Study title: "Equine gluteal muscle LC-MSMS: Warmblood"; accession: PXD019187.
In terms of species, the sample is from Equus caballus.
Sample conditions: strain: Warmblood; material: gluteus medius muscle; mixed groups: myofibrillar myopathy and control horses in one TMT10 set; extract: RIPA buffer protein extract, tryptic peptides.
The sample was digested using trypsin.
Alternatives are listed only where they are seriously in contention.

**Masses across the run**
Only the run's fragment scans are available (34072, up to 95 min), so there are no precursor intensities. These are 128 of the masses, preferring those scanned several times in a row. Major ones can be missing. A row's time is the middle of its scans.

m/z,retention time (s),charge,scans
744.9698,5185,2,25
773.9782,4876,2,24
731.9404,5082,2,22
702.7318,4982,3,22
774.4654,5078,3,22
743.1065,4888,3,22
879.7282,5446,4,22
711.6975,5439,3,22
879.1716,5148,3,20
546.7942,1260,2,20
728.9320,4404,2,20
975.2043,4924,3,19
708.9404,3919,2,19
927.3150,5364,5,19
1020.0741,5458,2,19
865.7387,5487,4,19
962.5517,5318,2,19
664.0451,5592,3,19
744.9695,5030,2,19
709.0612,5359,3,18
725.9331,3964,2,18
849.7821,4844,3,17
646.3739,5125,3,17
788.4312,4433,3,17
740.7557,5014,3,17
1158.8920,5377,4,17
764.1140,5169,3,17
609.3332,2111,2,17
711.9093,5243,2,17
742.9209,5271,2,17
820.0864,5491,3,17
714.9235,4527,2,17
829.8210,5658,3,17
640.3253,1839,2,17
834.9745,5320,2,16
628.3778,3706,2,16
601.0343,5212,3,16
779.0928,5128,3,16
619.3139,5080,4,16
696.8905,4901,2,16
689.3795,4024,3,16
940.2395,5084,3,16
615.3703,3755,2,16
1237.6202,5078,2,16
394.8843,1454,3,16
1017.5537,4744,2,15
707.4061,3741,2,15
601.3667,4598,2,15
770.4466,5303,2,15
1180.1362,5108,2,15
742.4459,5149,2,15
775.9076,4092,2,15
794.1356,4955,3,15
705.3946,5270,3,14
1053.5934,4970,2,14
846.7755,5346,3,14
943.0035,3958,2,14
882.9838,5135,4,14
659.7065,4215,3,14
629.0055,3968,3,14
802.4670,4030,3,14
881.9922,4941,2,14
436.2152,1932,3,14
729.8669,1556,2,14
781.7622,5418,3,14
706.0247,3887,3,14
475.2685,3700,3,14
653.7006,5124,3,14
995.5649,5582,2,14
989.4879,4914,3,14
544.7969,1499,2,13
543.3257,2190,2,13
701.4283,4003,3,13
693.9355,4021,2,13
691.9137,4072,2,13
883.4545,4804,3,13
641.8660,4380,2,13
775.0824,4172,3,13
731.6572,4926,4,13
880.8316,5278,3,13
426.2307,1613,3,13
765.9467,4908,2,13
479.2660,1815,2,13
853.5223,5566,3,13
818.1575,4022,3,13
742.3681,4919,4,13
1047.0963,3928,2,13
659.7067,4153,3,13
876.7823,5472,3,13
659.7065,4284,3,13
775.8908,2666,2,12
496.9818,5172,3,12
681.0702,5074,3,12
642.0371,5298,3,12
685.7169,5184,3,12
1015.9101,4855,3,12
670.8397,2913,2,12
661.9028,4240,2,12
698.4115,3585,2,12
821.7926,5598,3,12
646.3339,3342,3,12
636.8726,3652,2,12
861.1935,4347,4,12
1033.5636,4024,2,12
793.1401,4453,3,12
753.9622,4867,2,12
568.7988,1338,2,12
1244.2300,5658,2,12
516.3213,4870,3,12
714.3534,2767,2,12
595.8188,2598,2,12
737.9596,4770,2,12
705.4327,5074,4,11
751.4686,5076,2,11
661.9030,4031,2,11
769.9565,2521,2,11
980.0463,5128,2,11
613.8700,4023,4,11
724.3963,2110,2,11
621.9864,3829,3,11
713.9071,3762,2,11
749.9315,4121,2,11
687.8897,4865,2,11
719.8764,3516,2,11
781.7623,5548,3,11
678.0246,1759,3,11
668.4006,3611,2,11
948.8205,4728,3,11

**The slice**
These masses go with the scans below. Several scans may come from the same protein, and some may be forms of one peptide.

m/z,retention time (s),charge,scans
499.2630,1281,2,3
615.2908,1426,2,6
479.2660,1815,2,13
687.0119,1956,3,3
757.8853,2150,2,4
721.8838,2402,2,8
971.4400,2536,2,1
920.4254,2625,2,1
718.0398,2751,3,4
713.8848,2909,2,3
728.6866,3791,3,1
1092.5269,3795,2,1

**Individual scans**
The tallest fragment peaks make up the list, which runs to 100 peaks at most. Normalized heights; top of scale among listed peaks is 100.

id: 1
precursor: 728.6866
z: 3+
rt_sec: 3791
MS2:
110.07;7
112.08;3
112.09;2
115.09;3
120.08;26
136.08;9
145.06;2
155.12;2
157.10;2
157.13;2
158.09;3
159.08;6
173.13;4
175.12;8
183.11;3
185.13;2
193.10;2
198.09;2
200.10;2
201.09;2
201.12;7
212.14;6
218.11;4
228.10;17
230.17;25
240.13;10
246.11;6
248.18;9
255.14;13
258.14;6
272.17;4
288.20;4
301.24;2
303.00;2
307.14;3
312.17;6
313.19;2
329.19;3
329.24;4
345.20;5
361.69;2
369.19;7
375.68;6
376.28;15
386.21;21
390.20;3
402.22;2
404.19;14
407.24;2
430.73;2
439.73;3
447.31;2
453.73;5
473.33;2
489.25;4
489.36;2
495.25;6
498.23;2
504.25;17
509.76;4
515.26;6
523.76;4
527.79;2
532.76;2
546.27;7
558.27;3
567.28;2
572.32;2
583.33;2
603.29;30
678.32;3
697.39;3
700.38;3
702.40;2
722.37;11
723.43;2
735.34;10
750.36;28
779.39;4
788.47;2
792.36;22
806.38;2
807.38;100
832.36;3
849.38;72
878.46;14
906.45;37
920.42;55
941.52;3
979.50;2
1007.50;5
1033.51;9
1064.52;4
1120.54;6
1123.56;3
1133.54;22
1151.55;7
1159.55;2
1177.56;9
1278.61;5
Labelled peaks: 175.12 y1 +R, 272.17 y2 +P, 329.19 y3 +G, 386.21 y4 +G, 515.26 y5 +E, 678.32 y6 +Y, 735.34 y7 +G, 792.36 y8 +G, 849.38 y9 +G, 920.42 y10 +A, 1033.51 y11 +L, 1120.54 y12 +S, 1177.56 y13 +G, 1278.61 y14 +T, 345.20 b1 +[TMT6plex]-D, 402.22 b2 +G, 489.25 b3 +S, 546.27 b4 +G, 603.29 b5 +G, 750.36 b6 +F, 807.38 b7 +G, 906.45 b8 +V, 1007.50 b9 +T, 1064.52 b10 +G, 1151.55 b11 +S, 158.09 y1-17, 255.14 y2-17, 312.17 y3-17, 369.19 y4-17, 498.23 y5-17, 832.36 y9-17, 1159.55 y13-18, 1133.54 b11-18, 722.37 a6, 779.39 a7, 878.46 a8, 979.50 a9, 1123.56 a11, 145.06 internal GS, 157.10 internal GV, 157.13 internal LA-28, 159.08 internal TG, 173.13 internal VT-28, 183.11 internal VT-18, 185.13 internal LA, 201.12 internal VT, 228.10 internal TGS-18, 240.13 internal GVT-18, 246.11 internal TGS, 258.14 internal GVT, 112.09 immonium R-17, 120.08 immonium F, 136.08 immonium Y, 230.17 whole tag
Suggested sequence: [TMT6plex]-DGSGGFGVTGSLAGGGYEGGPR
Reliability: 99%
Source protein: Immunoglobulin-like and fibronectin type III domain-containing protein 1 (A0A3Q2HDI2)

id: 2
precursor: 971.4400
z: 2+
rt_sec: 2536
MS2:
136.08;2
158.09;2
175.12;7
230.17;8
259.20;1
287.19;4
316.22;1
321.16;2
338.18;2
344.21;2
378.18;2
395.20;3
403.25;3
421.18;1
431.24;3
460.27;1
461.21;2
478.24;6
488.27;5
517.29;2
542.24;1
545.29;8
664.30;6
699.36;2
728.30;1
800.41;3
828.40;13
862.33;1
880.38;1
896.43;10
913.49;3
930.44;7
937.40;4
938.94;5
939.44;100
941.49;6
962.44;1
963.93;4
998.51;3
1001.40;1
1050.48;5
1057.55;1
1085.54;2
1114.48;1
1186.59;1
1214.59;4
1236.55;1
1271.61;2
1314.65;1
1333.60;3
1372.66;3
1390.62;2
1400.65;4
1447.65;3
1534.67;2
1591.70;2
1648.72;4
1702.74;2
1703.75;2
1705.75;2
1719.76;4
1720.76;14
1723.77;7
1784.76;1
Labelled peaks: 175.12 y1 +R, 338.18 y2 +Y, 395.20 y3 +G, 542.24 y4 +M[Oxidation], 728.30 y6 +GE, 1001.40 y9 +GSE, 1114.48 y10 +I, 287.19 b1 +[TMT6plex]-G, 344.21 b2 +G, 431.24 b3 +S, 488.27 b4 +G, 545.29 b5 +G, 699.36 b7 +PG, 828.40 b8 +E, 941.49 b9 +I, 998.51 b10 +G, 1085.54 b11 +S, 1214.59 b12 +E, 1271.61 b13 +G, 1400.65 b14 +E, 158.09 y1-17, 321.16 y2-17, 378.18 y3-17, 478.24 y4-64, 664.30 y6-64, 880.38 y8-64, 937.40 y9-64, 1050.48 y10-64, 1236.55 y12-64, 1333.60 y13-64, 1390.62 y14-64, 1447.65 y15-64, 1534.67 y16-64, 1591.70 y17-64, 259.20 a1, 316.22 a2, 403.25 a3, 460.27 a4, 517.29 a5, 800.41 a8, 913.49 a9, 1057.55 a11, 1186.59 a12, 1372.66 a14, 939.44 p-64(2+), 962.44 p-18(2+), 136.08 immonium Y, 230.17 whole tag
Suggested sequence: [TMT6plex]-GGSGGPGEIGSEGEM[Oxidation]GYR
Reliability: 99%
Source protein: Immunoglobulin-like and fibronectin type III domain-containing protein 1 (A0A3Q2HDI2)

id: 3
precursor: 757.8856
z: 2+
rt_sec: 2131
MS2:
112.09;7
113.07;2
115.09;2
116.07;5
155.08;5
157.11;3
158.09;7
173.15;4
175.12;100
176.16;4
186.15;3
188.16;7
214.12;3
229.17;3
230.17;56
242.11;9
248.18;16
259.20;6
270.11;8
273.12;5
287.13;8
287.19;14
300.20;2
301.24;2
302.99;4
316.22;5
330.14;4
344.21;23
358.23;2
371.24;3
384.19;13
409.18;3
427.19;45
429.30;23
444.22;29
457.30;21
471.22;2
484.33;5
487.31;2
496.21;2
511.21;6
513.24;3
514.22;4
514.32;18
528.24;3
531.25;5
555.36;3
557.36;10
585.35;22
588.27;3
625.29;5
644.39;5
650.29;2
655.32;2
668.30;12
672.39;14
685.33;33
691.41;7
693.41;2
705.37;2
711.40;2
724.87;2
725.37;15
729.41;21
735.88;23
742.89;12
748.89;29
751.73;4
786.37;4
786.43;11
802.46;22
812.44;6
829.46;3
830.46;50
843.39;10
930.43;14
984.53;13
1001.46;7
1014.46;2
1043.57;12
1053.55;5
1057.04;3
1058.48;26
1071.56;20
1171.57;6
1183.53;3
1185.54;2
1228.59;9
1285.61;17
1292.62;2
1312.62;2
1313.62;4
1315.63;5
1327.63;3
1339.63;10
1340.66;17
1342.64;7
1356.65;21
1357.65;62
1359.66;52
Labelled peaks: 175.12 y1 +R, 444.22 y4 +PGD, 531.25 y5 +S, 588.27 y6 +G, 685.33 y7 +P, 786.37 y8 +T, 843.39 y9 +G, 930.43 y10 +S, 1001.46 y11 +A, 1058.48 y12 +G, 1171.57 y13 +L, 1228.59 y14 +G, 287.19 b1 +[TMT6plex]-G, 344.21 b2 +G, 457.30 b3 +L, 514.32 b4 +G, 585.35 b5 +A, 672.39 b6 +S, 729.41 b7 +G, 830.46 b8 +T, 984.53 b10 +PG, 1071.56 b11 +S, 1340.66 b14 +PGD, 157.11 y1-18, 158.09 y1-17, 273.12 y2-17, 330.14 y3-17, 427.19 y4-17, 513.24 y5-18, 514.22 y5-17, 668.30 y7-17, 711.40 b7-18, 812.44 b8-18, 1053.55 b11-18, 259.20 a1, 316.22 a2, 429.30 a3, 557.36 a5, 644.39 a6, 802.46 a8, 1043.57 a11, 748.89 p-18(2+), 155.08 internal PG, 242.11 internal PGS, 270.11 internal PGD, 511.21 internal PGSPGD, 112.09 immonium R-17, 230.17 whole tag
Suggested sequence: [TMT6plex]-GGLGASGTPGSPGDR
Reliability: 99%
Source protein: Immunoglobulin-like and fibronectin type III domain-containing protein 1 (A0A3Q2HDI2)

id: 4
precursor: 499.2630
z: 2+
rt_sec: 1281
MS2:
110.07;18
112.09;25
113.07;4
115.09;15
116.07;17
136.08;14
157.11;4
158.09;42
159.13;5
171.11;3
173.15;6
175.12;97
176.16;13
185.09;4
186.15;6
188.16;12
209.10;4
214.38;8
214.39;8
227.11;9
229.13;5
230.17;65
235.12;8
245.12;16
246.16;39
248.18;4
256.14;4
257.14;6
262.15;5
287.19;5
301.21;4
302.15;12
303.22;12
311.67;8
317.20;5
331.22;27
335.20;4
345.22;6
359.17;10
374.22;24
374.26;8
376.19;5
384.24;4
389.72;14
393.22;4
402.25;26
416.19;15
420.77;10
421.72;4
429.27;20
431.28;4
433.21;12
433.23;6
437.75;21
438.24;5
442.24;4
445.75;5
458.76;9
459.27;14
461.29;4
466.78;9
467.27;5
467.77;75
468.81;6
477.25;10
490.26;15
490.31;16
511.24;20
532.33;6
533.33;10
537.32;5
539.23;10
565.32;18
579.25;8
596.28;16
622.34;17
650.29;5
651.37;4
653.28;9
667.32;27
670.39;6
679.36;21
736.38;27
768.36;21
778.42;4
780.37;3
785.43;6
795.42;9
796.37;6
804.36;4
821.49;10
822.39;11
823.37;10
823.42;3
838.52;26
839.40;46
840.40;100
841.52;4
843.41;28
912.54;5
Labelled peaks: 175.12 y1 +R, 262.15 y2 +S, 376.19 y4 +GG, 433.21 y5 +G, 596.28 y6 +Y, 667.32 y7 +A, 331.22 b1 +[TMT6plex]-T, 402.25 b2 +A, 565.32 b3 +Y, 622.34 b4 +G, 679.36 b5 +G, 736.38 b6 +G, 157.11 y1-18, 158.09 y1-17, 245.12 y2-17, 302.15 y3-17, 359.17 y4-17, 416.19 y5-17, 579.25 y6-17, 650.29 y7-17, 384.24 b2-18, 303.22 a1, 374.26 a2, 537.32 a3, 651.37 a5, 490.26 p-18(2+), 112.09 immonium R-17, 136.08 immonium Y, 230.17 whole tag
Suggested sequence: [TMT6plex]-TAYGGGSR
Reliability: 99%
Source protein: Immunoglobulin-like and fibronectin type III domain-containing protein 1 (A0A3Q2HDI2)

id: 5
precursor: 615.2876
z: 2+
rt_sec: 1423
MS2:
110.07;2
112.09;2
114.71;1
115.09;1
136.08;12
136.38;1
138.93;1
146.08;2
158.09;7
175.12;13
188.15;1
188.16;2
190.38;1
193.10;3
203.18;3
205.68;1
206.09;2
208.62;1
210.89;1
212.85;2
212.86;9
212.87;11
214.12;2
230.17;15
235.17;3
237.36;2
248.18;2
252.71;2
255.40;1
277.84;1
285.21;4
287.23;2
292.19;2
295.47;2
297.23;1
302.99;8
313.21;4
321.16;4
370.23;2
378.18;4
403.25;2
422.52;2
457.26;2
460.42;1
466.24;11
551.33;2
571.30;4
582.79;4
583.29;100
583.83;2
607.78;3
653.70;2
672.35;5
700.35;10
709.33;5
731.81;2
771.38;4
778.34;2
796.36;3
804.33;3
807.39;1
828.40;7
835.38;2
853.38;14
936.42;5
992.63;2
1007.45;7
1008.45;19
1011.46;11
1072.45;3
Labelled peaks: 175.12 y1 +R, 466.24 y4 +AGY, 709.33 y7 +GGE, 796.36 y8 +S, 853.38 y9 +G, 835.38 b7, 158.09 y1-17, 321.16 y2-17, 378.18 y3-17, 370.23 b2-64, 457.26 b3-64, 571.30 b5-64, 700.35 b6-64, 771.38 b7-64, 828.40 b8-64, 807.39 a7, 583.29 p-64(2+), 112.09 immonium R-17, 136.08 immonium Y, 230.17 whole tag
Suggested sequence: [TMT6plex]-M[Oxidation]GSGGEAGYR
Reliability: 99%
Source protein: Immunoglobulin-like and fibronectin type III domain-containing protein 1 (A0A3Q2HDI2)

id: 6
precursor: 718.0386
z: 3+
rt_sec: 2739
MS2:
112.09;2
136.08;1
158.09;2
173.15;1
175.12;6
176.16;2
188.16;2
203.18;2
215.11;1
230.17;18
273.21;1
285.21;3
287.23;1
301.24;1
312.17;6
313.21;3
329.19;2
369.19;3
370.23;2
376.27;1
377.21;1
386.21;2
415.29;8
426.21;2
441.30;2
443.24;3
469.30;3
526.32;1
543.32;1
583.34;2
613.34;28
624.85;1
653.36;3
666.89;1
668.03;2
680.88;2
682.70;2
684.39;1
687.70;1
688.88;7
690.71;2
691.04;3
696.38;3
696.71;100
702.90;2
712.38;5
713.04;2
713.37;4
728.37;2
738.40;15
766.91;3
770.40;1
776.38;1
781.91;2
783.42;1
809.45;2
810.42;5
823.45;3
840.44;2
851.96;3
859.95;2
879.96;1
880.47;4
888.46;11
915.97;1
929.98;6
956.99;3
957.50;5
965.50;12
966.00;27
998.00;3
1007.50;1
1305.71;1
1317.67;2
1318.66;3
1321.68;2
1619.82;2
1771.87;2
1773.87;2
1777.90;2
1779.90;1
Labelled peaks: 175.12 y1 +R, 329.19 y3 +PG, 386.21 y4 +G, 443.24 y5 +G, 613.34 y7 +GL, 728.37 y8 +D, 543.32 y9(2+) +K[TMT6plex], 624.85 y10(2+) +Y, 1305.71 y11 +G, 653.36 y11(2+), 688.88 y12(2+) +A, 781.91 y14(2+) +GE, 1619.82 y15 +G, 810.42 y15(2+), 859.95 y16(2+) +V, 888.46 y17(2+) +G, 377.21 b1 +[TMT6plex]-M[Oxidation], 776.38 b6, 770.40 b11(2+), 158.09 y1-17, 215.11 y2-17, 312.17 y3-17, 369.19 y4-17, 426.21 y5-17, 370.23 b2-64, 469.30 b3-64, 526.32 b4-64, 583.34 b5-64, 712.38 b6-64, 783.42 b7-64, 840.44 b8-64, 696.71 p-64(3+), 112.09 immonium R-17, 136.08 immonium Y, 230.17 whole tag
Suggested sequence: [TMT6plex]-M[Oxidation]GVGGEAGYK[TMT6plex]DGLGGPGR
Reliability: 99%
Source protein: Immunoglobulin-like and fibronectin type III domain-containing protein 1 (A0A3Q2HDI2)

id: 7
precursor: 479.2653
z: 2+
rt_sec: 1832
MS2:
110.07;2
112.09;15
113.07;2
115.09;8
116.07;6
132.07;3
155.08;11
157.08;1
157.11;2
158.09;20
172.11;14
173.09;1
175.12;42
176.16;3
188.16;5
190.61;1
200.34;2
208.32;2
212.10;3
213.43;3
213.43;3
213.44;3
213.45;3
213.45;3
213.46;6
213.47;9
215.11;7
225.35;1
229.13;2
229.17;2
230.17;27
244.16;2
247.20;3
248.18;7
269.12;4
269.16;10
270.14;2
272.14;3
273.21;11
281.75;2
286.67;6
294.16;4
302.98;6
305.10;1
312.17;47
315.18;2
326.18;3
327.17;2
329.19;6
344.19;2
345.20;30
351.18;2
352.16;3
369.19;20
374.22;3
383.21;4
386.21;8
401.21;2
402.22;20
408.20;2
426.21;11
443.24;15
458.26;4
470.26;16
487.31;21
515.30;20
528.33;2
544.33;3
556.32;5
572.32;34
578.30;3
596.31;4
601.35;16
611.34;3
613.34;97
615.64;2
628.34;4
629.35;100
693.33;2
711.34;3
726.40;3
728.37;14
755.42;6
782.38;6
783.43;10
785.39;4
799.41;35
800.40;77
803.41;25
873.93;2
Against scan 6, the neutral mass is about 1194.58 Da lighter. The peaks in common include that scan's y1, y3, y4, y5 and y7.
Labelled peaks: 175.12 y1 +R, 329.19 y3 +PG, 386.21 y4 +G, 443.24 y5 +G, 556.32 y6 +L, 613.34 y7 +G, 345.20 b1 +[TMT6plex]-D, 402.22 b2 +G, 515.30 b3 +L, 572.32 b4 +G, 629.35 b5 +G, 726.40 b6 +P, 783.43 b7 +G, 157.11 y1-18, 158.09 y1-17, 215.11 y2-17, 312.17 y3-17, 369.19 y4-17, 426.21 y5-17, 596.31 y7-17, 611.34 b5-18, 374.22 a2, 487.31 a3, 544.33 a4, 601.35 a5, 755.42 a7, 470.26 p-18(2+), 155.08 internal GP, 212.10 internal GGP, 269.12 internal GGPG, 112.09 immonium R-17, 230.17 whole tag
Suggested sequence: [TMT6plex]-DGLGGPGR
Reliability: 99%
Source protein: Immunoglobulin-like and fibronectin type III domain-containing protein 1 (A0A3Q2HDI2)

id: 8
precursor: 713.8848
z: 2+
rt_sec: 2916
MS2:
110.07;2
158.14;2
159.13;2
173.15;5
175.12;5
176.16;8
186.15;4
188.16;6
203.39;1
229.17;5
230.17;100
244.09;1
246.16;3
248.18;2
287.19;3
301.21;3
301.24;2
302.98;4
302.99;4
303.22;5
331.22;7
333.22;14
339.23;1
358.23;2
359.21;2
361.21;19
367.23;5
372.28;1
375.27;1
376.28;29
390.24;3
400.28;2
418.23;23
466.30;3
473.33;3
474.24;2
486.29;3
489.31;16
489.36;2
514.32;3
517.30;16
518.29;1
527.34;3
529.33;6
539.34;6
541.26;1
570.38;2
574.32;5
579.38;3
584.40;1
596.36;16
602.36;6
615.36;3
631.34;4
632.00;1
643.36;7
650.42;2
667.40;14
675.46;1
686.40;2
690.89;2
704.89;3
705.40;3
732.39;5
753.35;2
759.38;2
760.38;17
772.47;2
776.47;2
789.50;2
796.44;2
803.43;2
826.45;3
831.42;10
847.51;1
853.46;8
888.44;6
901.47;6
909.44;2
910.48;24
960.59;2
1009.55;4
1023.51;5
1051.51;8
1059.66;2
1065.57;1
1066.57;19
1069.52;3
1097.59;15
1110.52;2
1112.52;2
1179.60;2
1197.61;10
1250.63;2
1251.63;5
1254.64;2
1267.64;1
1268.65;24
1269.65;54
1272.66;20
Labelled peaks: 376.28 y1 +K[TMT6plex], 539.34 y2 +Y, 596.36 y3 +G, 667.40 y4 +A, 796.44 y5 +E, 853.46 y6 +G, 910.48 y7 +G, 1009.55 y8 +V, 1066.57 y9 +G, 361.21 b1 +[TMT6plex]-M, 418.23 b2 +G, 517.30 b3 +V, 574.32 b4 +G, 631.34 b5 +G, 760.38 b6 +E, 831.42 b7 +A, 888.44 b8 +G, 1051.51 b9 +Y, 333.22 a1, 390.24 a2, 489.31 a3, 732.39 a6, 803.43 a7, 1023.51 a9, 704.89 p-18(2+), 244.09 internal GGE, 230.17 whole tag
Suggested sequence: [TMT6plex]-MGVGGEAGYK[TMT6plex]
Reliability: 99%
Source protein: Immunoglobulin-like and fibronectin type III domain-containing protein 1 (A0A3Q2HDI2)
Probable co-eluting peptide: [TMT6plex]-HVLATLGEK[TMT6plex] (2+), giving 466.30 b2, 579.38 b3, 650.42 b4, 776.47 y5, 847.51 y6, 960.59 y7, 1059.66 y8

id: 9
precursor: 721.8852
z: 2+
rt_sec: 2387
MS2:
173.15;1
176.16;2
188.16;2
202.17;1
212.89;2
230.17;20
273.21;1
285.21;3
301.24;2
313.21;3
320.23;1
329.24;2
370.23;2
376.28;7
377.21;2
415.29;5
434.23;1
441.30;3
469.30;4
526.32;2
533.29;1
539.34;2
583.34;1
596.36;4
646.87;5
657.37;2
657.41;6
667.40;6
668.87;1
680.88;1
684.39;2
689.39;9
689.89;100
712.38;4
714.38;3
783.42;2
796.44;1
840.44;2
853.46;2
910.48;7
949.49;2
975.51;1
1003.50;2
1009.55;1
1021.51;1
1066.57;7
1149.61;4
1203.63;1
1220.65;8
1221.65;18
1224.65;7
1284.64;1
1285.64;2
Compared with scan 8, this peptide measures about 16.00 Da heavier. Shared peaks include that scan's y2, y3, y4, y5, y6, y7, y8 and y9. Shifted by that mass: scan 8's b1 to 377.21, b2 to 434.23, b3 to 533.29.
Labelled peaks: 376.28 y1 +K[TMT6plex], 539.34 y2 +Y, 596.36 y3 +G, 667.40 y4 +A, 796.44 y5 +E, 853.46 y6 +G, 910.48 y7 +G, 1009.55 y8 +V, 1066.57 y9 +G, 377.21 b1 +[TMT6plex]-M[Oxidation], 434.23 b2 +G, 533.29 b3 +V, 370.23 b2-64, 469.30 b3-64, 526.32 b4-64, 583.34 b5-64, 712.38 b6-64, 783.42 b7-64, 840.44 b8-64, 1003.50 b9-64, 689.89 p-64(2+), 230.17 whole tag
Suggested sequence: [TMT6plex]-M[Oxidation]GVGGEAGYK[TMT6plex]
Reliability: 90%
Source protein: Immunoglobulin-like and fibronectin type III domain-containing protein 1 (A0A3Q2HDI2)

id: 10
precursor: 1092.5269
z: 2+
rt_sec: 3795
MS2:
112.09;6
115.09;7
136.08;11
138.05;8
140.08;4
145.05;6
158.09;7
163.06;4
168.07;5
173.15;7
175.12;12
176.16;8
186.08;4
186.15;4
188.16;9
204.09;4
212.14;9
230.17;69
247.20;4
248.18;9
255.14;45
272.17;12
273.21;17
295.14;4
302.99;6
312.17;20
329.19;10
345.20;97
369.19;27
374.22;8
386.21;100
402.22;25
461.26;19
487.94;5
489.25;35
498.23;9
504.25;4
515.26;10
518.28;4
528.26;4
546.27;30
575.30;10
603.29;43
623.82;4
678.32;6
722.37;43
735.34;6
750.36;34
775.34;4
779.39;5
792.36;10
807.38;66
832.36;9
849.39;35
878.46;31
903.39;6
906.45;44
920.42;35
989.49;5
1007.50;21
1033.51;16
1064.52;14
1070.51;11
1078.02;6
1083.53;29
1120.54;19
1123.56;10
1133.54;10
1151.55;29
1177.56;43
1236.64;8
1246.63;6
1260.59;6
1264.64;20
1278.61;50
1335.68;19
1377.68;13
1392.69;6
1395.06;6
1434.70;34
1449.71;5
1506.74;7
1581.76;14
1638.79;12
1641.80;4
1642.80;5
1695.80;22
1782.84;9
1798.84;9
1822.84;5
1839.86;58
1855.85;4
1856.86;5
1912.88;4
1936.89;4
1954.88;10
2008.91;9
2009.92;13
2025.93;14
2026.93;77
Same neutral mass as scan 1, at another charge and at about the same time. Recurring here: scan 1's y7, y8, y9, y10, y11, y12, y13 and y14.
Labelled peaks: 175.12 y1 +R, 272.17 y2 +P, 329.19 y3 +G, 386.21 y4 +G, 515.26 y5 +E, 678.32 y6 +Y, 735.34 y7 +G, 792.36 y8 +G, 849.39 y9 +G, 920.42 y10 +A, 1033.51 y11 +L, 1120.54 y12 +S, 1177.56 y13 +G, 1278.61 y14 +T, 1377.68 y15 +V, 1434.70 y16 +G, 1581.76 y17 +F, 1638.79 y18 +G, 1695.80 y19 +G, 1782.84 y20 +S, 1839.86 y21 +G, 345.20 b1 +[TMT6plex]-D, 402.22 b2 +G, 489.25 b3 +S, 546.27 b4 +G, 603.29 b5 +G, 750.36 b6 +F, 807.38 b7 +G, 906.45 b8 +V, 1007.50 b9 +T, 1064.52 b10 +G, 1151.55 b11 +S, 1264.64 b12 +L, 1335.68 b13 +A, 1392.69 b14 +G, 1449.71 b15 +G, 1506.74 b16 +G, 1798.84 b18 +YE, 1855.85 b19 +G, 1912.88 b20 +G, 158.09 y1-17, 255.14 y2-17, 312.17 y3-17, 369.19 y4-17, 498.23 y5-17, 775.34 y8-17, 832.36 y9-17, 903.39 y10-17, 1260.59 y14-18, 1822.84 y21-17, 528.26 b4-18, 989.49 b9-18, 1133.54 b11-18, 1246.63 b12-18, 374.22 a2, 461.26 a3, 518.28 a4, 575.30 a5, 722.37 a6, 779.39 a7, 878.46 a8, 1123.56 a11, 1236.64 a12, 1083.53 p-18(2+), 112.09 immonium R-17, 136.08 immonium Y, 230.17 whole tag, 1856.86 b19 iso1
Suggested sequence: [TMT6plex]-DGSGGFGVTGSLAGGGYEGGPR
Reliability: 99%
Source protein: Immunoglobulin-like and fibronectin type III domain-containing protein 1 (A0A3Q2HDI2)

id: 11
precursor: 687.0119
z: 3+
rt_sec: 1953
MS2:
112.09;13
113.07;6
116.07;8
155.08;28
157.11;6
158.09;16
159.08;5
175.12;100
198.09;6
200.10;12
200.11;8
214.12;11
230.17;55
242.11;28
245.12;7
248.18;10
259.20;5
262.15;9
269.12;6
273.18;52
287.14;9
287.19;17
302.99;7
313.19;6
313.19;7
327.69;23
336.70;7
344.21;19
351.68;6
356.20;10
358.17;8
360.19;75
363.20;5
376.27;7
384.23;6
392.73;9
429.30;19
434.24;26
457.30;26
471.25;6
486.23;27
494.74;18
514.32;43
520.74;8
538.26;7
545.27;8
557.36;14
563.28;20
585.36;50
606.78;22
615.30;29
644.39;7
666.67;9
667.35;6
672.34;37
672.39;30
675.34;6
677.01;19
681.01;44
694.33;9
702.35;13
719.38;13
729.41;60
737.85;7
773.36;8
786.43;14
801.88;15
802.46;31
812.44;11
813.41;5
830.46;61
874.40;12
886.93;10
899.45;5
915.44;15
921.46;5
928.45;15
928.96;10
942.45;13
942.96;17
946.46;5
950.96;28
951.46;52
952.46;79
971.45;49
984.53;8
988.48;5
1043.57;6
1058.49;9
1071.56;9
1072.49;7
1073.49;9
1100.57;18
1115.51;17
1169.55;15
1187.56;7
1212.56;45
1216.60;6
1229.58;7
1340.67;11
Compared with scan 3, this peptide measures about 544.26 Da heavier. Recurring here: that scan's b5, b6, b7, b8, b10, b11, b14 and y1. Shifted by that mass: scan 3's y4 to 988.48 (y9 here), y7 to 1229.58 (y12 here).
Labelled peaks: 175.12 y1 +R, 262.15 y2 +S, 363.20 y3 +T, 434.24 y4 +A, 563.28 y5 +E, 719.38 y6 +R, 360.19 y6(2+), 988.48 y9 +PGD, 494.74 y9(2+), 538.26 y10(2+) +S, 1229.58 y12 +PG, 615.30 y12(2+), 694.33 y14(2+) +GT, 737.85 y15(2+) +S, 773.36 y16(2+) +A, 801.88 y17(2+) +G, 886.93 y19(2+) +GL, 287.19 b1 +[TMT6plex]-G, 344.21 b2 +G, 457.30 b3 +L, 514.32 b4 +G, 585.36 b5 +A, 672.39 b6 +S, 729.41 b7 +G, 830.46 b8 +T, 984.53 b10 +PG, 1071.56 b11 +S, 1340.67 b14 +PGD, 813.41 b16(2+) +RE, 899.45 b18(2+) +AT, 157.11 y1-18, 158.09 y1-17, 245.12 y2-17, 545.27 y5-18, 702.35 y6-17, 351.68 y6-17(2+), 874.40 y8-17, 971.45 y9-17, 486.23 y9-17(2+), 1058.49 y10-17, 1115.51 y11-17, 1212.56 y12-17, 606.78 y12-17(2+), 812.44 b8-18, 259.20 a1, 429.30 a3, 557.36 a5, 644.39 a6, 802.46 a8, 1043.57 a11, 681.01 p-18(3+), 155.08 internal PG, 159.08 internal AS, 242.11 internal PGS, 112.09 immonium R-17, 230.17 whole tag
Suggested sequence: [TMT6plex]-GGLGASGTPGSPGDREATSR
Reliability: 99%
Source protein: Immunoglobulin-like and fibronectin type III domain-containing protein 1 (A0A3Q2HDI2)

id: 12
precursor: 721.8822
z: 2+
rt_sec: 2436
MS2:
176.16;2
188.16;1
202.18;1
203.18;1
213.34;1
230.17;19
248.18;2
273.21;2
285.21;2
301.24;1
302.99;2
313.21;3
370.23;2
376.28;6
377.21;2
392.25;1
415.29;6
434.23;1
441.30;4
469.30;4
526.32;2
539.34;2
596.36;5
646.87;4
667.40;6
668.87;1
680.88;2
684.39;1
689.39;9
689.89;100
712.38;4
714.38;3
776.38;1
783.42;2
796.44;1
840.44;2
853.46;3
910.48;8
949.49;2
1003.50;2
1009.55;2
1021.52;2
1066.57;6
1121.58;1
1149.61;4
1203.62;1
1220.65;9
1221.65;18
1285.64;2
Same precursor as scan 9. Recurring here: that scan's y2, y3, y4, y5, y6, y7, y8 and y9.
Labelled peaks: 376.28 y1 +K[TMT6plex], 539.34 y2 +Y, 596.36 y3 +G, 667.40 y4 +A, 796.44 y5 +E, 853.46 y6 +G, 910.48 y7 +G, 1009.55 y8 +V, 1066.57 y9 +G, 377.21 b1 +[TMT6plex]-M[Oxidation], 434.23 b2 +G, 776.38 b6, 370.23 b2-64, 469.30 b3-64, 526.32 b4-64, 712.38 b6-64, 783.42 b7-64, 840.44 b8-64, 1003.50 b9-64, 689.89 p-64(2+), 230.17 whole tag
Suggested sequence: [TMT6plex]-M[Oxidation]GVGGEAGYK[TMT6plex]
Reliability: 99%
Source protein: Immunoglobulin-like and fibronectin type III domain-containing protein 1 (A0A3Q2HDI2)

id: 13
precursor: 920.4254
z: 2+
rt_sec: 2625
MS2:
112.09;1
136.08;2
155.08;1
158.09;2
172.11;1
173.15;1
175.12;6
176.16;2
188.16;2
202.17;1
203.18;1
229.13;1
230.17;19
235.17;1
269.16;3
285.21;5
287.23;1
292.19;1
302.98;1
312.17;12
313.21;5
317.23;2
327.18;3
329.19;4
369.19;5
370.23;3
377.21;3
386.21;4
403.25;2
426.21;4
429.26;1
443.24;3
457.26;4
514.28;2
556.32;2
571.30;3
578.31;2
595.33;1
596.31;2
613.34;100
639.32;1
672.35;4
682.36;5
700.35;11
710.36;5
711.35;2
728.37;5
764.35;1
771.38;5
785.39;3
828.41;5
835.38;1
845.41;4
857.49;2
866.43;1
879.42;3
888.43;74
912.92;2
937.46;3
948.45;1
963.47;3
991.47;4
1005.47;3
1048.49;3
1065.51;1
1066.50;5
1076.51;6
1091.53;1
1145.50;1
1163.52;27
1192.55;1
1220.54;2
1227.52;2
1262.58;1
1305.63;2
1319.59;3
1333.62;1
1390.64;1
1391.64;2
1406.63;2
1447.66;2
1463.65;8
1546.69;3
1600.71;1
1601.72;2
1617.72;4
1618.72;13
Compared with scan 7, the neutral mass is about 882.32 Da heavier. The peaks in common include scan 7's y1, y3, y4, y5, y6 and y7. Moved by the same mass: scan 7's b1 to 1227.52 (b11 here).
Labelled peaks: 175.12 y1 +R, 329.19 y3 +PG, 386.21 y4 +G, 443.24 y5 +G, 556.32 y6 +L, 613.34 y7 +G, 728.37 y8 +D, 785.39 y9 +G, 948.45 y10 +Y, 1005.47 y11 +G, 1076.51 y12 +A, 1262.58 y14 +GE, 1319.59 y15 +G, 1406.63 y16 +S, 1463.65 y17 +G, 377.21 b1 +[TMT6plex]-M[Oxidation], 764.35 b6, 835.38 b7 +A, 1227.52 b11, 158.09 y1-17, 312.17 y3-17, 369.19 y4-17, 426.21 y5-17, 596.31 y7-17, 710.36 y8-18, 370.23 b2-64, 457.26 b3-64, 514.28 b4-64, 571.30 b5-64, 700.35 b6-64, 771.38 b7-64, 828.41 b8-64, 991.47 b9-64, 1048.49 b10-64, 1163.52 b11-64, 1220.54 b12-64, 1333.62 b13-64, 1390.64 b14-64, 1447.66 b15-64, 888.43 p-64(2+), 155.08 internal GP, 112.09 immonium R-17, 136.08 immonium Y, 230.17 whole tag, 1391.64 b14-64 iso1
Suggested sequence: [TMT6plex]-M[Oxidation]GSGGEAGYGDGLGGPGR
Reliability: 99%
Source protein: Immunoglobulin-like and fibronectin type III domain-containing protein 1 (A0A3Q2HDI2)

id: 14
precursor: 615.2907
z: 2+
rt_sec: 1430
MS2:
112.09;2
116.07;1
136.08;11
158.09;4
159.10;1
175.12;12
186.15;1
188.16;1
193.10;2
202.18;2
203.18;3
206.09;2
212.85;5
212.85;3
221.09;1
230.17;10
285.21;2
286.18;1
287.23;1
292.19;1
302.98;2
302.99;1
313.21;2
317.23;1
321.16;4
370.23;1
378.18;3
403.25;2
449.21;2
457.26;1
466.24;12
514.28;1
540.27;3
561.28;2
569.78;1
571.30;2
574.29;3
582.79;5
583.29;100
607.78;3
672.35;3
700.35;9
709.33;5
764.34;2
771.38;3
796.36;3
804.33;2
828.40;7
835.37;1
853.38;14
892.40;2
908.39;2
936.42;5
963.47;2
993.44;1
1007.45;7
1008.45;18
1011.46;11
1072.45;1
The same precursor as scan 5 and at about the same time. The peaks in common include scan 5's b7, y1, y4, y7, y8 and y9.
Labelled peaks: 175.12 y1 +R, 466.24 y4 +AGY, 709.33 y7 +GGE, 796.36 y8 +S, 853.38 y9 +G, 764.34 b6, 835.37 b7 +A, 892.40 b8 +G, 158.09 y1-17, 321.16 y2-17, 378.18 y3-17, 449.21 y4-17, 370.23 b2-64, 457.26 b3-64, 514.28 b4-64, 571.30 b5-64, 700.35 b6-64, 771.38 b7-64, 828.40 b8-64, 583.29 p-64(2+), 112.09 immonium R-17, 136.08 immonium Y, 230.17 whole tag
Suggested sequence: [TMT6plex]-M[Oxidation]GSGGEAGYR
Reliability: 99%
Source protein: Immunoglobulin-like and fibronectin type III domain-containing protein 1 (A0A3Q2HDI2)

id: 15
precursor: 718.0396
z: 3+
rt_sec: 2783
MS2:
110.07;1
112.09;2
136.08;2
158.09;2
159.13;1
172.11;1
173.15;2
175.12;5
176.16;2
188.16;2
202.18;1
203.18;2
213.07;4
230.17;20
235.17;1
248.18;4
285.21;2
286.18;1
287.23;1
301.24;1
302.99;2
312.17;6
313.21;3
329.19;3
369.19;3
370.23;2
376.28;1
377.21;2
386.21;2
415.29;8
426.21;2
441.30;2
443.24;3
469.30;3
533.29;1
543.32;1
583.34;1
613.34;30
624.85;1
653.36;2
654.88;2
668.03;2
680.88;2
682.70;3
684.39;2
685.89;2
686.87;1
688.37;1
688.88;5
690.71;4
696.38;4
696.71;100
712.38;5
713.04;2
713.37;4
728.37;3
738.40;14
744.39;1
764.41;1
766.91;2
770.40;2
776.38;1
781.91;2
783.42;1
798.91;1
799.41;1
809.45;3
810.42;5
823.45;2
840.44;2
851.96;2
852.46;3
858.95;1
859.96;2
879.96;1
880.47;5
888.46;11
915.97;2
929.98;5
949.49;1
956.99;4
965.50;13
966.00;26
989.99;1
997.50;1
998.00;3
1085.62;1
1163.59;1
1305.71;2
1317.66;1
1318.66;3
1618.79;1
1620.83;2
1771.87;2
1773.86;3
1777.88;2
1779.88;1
Same precursor as scan 6. Shared peaks include that scan's y10(2+), y11, y11(2+), y12(2+), y14(2+), y15(2+), y16(2+) and y17(2+).
Labelled peaks: 175.12 y1 +R, 329.19 y3 +PG, 386.21 y4 +G, 443.24 y5 +G, 613.34 y7 +GL, 728.37 y8 +D, 1085.62 y9 +K[TMT6plex], 543.32 y9(2+), 624.85 y10(2+) +Y, 1305.71 y11 +G, 653.36 y11(2+), 688.88 y12(2+) +A, 781.91 y14(2+) +GE, 810.42 y15(2+) +G, 859.96 y16(2+) +V, 888.46 y17(2+) +G, 377.21 b1 +[TMT6plex]-M[Oxidation], 533.29 b3 +GV, 776.38 b6 +GGE, 770.40 b11(2+), 798.91 b12(2+) +G, 158.09 y1-17, 312.17 y3-17, 369.19 y4-17, 426.21 y5-17, 744.39 y13-18(2+), 370.23 b2-64, 469.30 b3-64, 583.34 b5-64, 712.38 b6-64, 783.42 b7-64, 840.44 b8-64, 696.71 p-64(3+), 112.09 immonium R-17, 136.08 immonium Y, 230.17 whole tag, 799.41 b12(2+) iso1
Suggested sequence: [TMT6plex]-M[Oxidation]GVGGEAGYK[TMT6plex]DGLGGPGR
Reliability: 99%
Source protein: Immunoglobulin-like and fibronectin type III domain-containing protein 1 (A0A3Q2HDI2)

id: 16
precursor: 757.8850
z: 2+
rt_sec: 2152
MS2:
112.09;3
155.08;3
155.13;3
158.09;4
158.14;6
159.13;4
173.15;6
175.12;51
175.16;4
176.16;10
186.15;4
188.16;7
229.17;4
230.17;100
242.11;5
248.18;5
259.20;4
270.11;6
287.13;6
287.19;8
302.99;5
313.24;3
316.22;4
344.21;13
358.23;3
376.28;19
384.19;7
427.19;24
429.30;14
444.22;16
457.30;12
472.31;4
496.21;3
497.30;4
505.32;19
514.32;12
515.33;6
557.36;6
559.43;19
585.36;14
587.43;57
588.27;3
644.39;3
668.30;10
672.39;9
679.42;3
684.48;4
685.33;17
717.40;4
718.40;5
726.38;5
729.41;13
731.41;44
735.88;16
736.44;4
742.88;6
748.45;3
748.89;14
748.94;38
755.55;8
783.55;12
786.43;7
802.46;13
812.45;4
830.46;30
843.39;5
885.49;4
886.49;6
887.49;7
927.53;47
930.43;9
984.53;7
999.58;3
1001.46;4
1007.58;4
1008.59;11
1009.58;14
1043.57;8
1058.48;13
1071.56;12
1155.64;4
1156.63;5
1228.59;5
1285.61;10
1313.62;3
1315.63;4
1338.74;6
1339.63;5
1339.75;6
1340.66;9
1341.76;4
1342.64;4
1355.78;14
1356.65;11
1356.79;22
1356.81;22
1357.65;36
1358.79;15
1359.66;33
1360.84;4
Same precursor as scan 3 and at about the same time. Shared peaks include that scan's y4, y6, y7, y9, y10, y11, y12 and y14.
Labelled peaks: 175.12 y1 +R, 444.22 y4 +PGD, 588.27 y6 +GS, 685.33 y7 +P, 843.39 y9 +GT, 930.43 y10 +S, 1001.46 y11 +A, 1058.48 y12 +G, 1228.59 y14 +GL, 287.19 b1 +[TMT6plex]-G, 344.21 b2 +G, 457.30 b3 +L, 514.32 b4 +G, 585.36 b5 +A, 672.39 b6 +S, 729.41 b7 +G, 830.46 b8 +T, 984.53 b10 +PG, 1071.56 b11 +S, 1340.66 b14 +PGD, 158.09 y1-17, 427.19 y4-17, 668.30 y7-17, 812.45 b8-18, 259.20 a1, 316.22 a2, 429.30 a3, 557.36 a5, 644.39 a6, 802.46 a8, 1043.57 a11, 748.89 p-18(2+), 242.11 internal PGS, 270.11 internal PGD, 112.09 immonium R-17, 230.17 whole tag
Suggested sequence: [TMT6plex]-GGLGASGTPGSPGDR
Reliability: 99%
Source protein: Immunoglobulin-like and fibronectin type III domain-containing protein 1 (A0A3Q2HDI2)

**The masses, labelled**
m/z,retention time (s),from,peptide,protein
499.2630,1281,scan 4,[TMT6plex]-TAYGGGSR,Immunoglobulin-like and fibronectin type III domain-containing protein 1 (A0A3Q2HDI2)
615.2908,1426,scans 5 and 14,[TMT6plex]-M[Oxidation]GSGGEAGYR,Immunoglobulin-like and fibronectin type III domain-containing protein 1 (A0A3Q2HDI2)
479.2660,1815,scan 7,[TMT6plex]-DGLGGPGR,Immunoglobulin-like and fibronectin type III domain-containing protein 1 (A0A3Q2HDI2)
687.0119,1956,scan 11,[TMT6plex]-GGLGASGTPGSPGDREATSR,Immunoglobulin-like and fibronectin type III domain-containing protein 1 (A0A3Q2HDI2)
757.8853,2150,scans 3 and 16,[TMT6plex]-GGLGASGTPGSPGDR,Immunoglobulin-like and fibronectin type III domain-containing protein 1 (A0A3Q2HDI2)
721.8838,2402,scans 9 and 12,[TMT6plex]-M[Oxidation]GVGGEAGYK[TMT6plex],Immunoglobulin-like and fibronectin type III domain-containing protein 1 (A0A3Q2HDI2)
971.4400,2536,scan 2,[TMT6plex]-GGSGGPGEIGSEGEM[Oxidation]GYR,Immunoglobulin-like and fibronectin type III domain-containing protein 1 (A0A3Q2HDI2)
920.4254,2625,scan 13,[TMT6plex]-M[Oxidation]GSGGEAGYGDGLGGPGR,Immunoglobulin-like and fibronectin type III domain-containing protein 1 (A0A3Q2HDI2)
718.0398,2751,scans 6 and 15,[TMT6plex]-M[Oxidation]GVGGEAGYK[TMT6plex]DGLGGPGR,Immunoglobulin-like and fibronectin type III domain-containing protein 1 (A0A3Q2HDI2)
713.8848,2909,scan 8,[TMT6plex]-MGVGGEAGYK[TMT6plex],Immunoglobulin-like and fibronectin type III domain-containing protein 1 (A0A3Q2HDI2)
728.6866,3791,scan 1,[TMT6plex]-DGSGGFGVTGSLAGGGYEGGPR,Immunoglobulin-like and fibronectin type III domain-containing protein 1 (A0A3Q2HDI2)
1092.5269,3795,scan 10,[TMT6plex]-DGSGGFGVTGSLAGGGYEGGPR,Immunoglobulin-like and fibronectin type III domain-containing protein 1 (A0A3Q2HDI2)

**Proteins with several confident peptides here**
- Scans 1, 2, 3, 4, 5, 6, 7, 8, 9, 10, 11, 12, 13, 14, 15 and 16: 10 peptides of Immunoglobulin-like and fibronectin type III domain-containing protein 1 (A0A3Q2HDI2). These scans cover residues 1224-1231, 1248-1341 and 1424-1443 of its 2645 residues.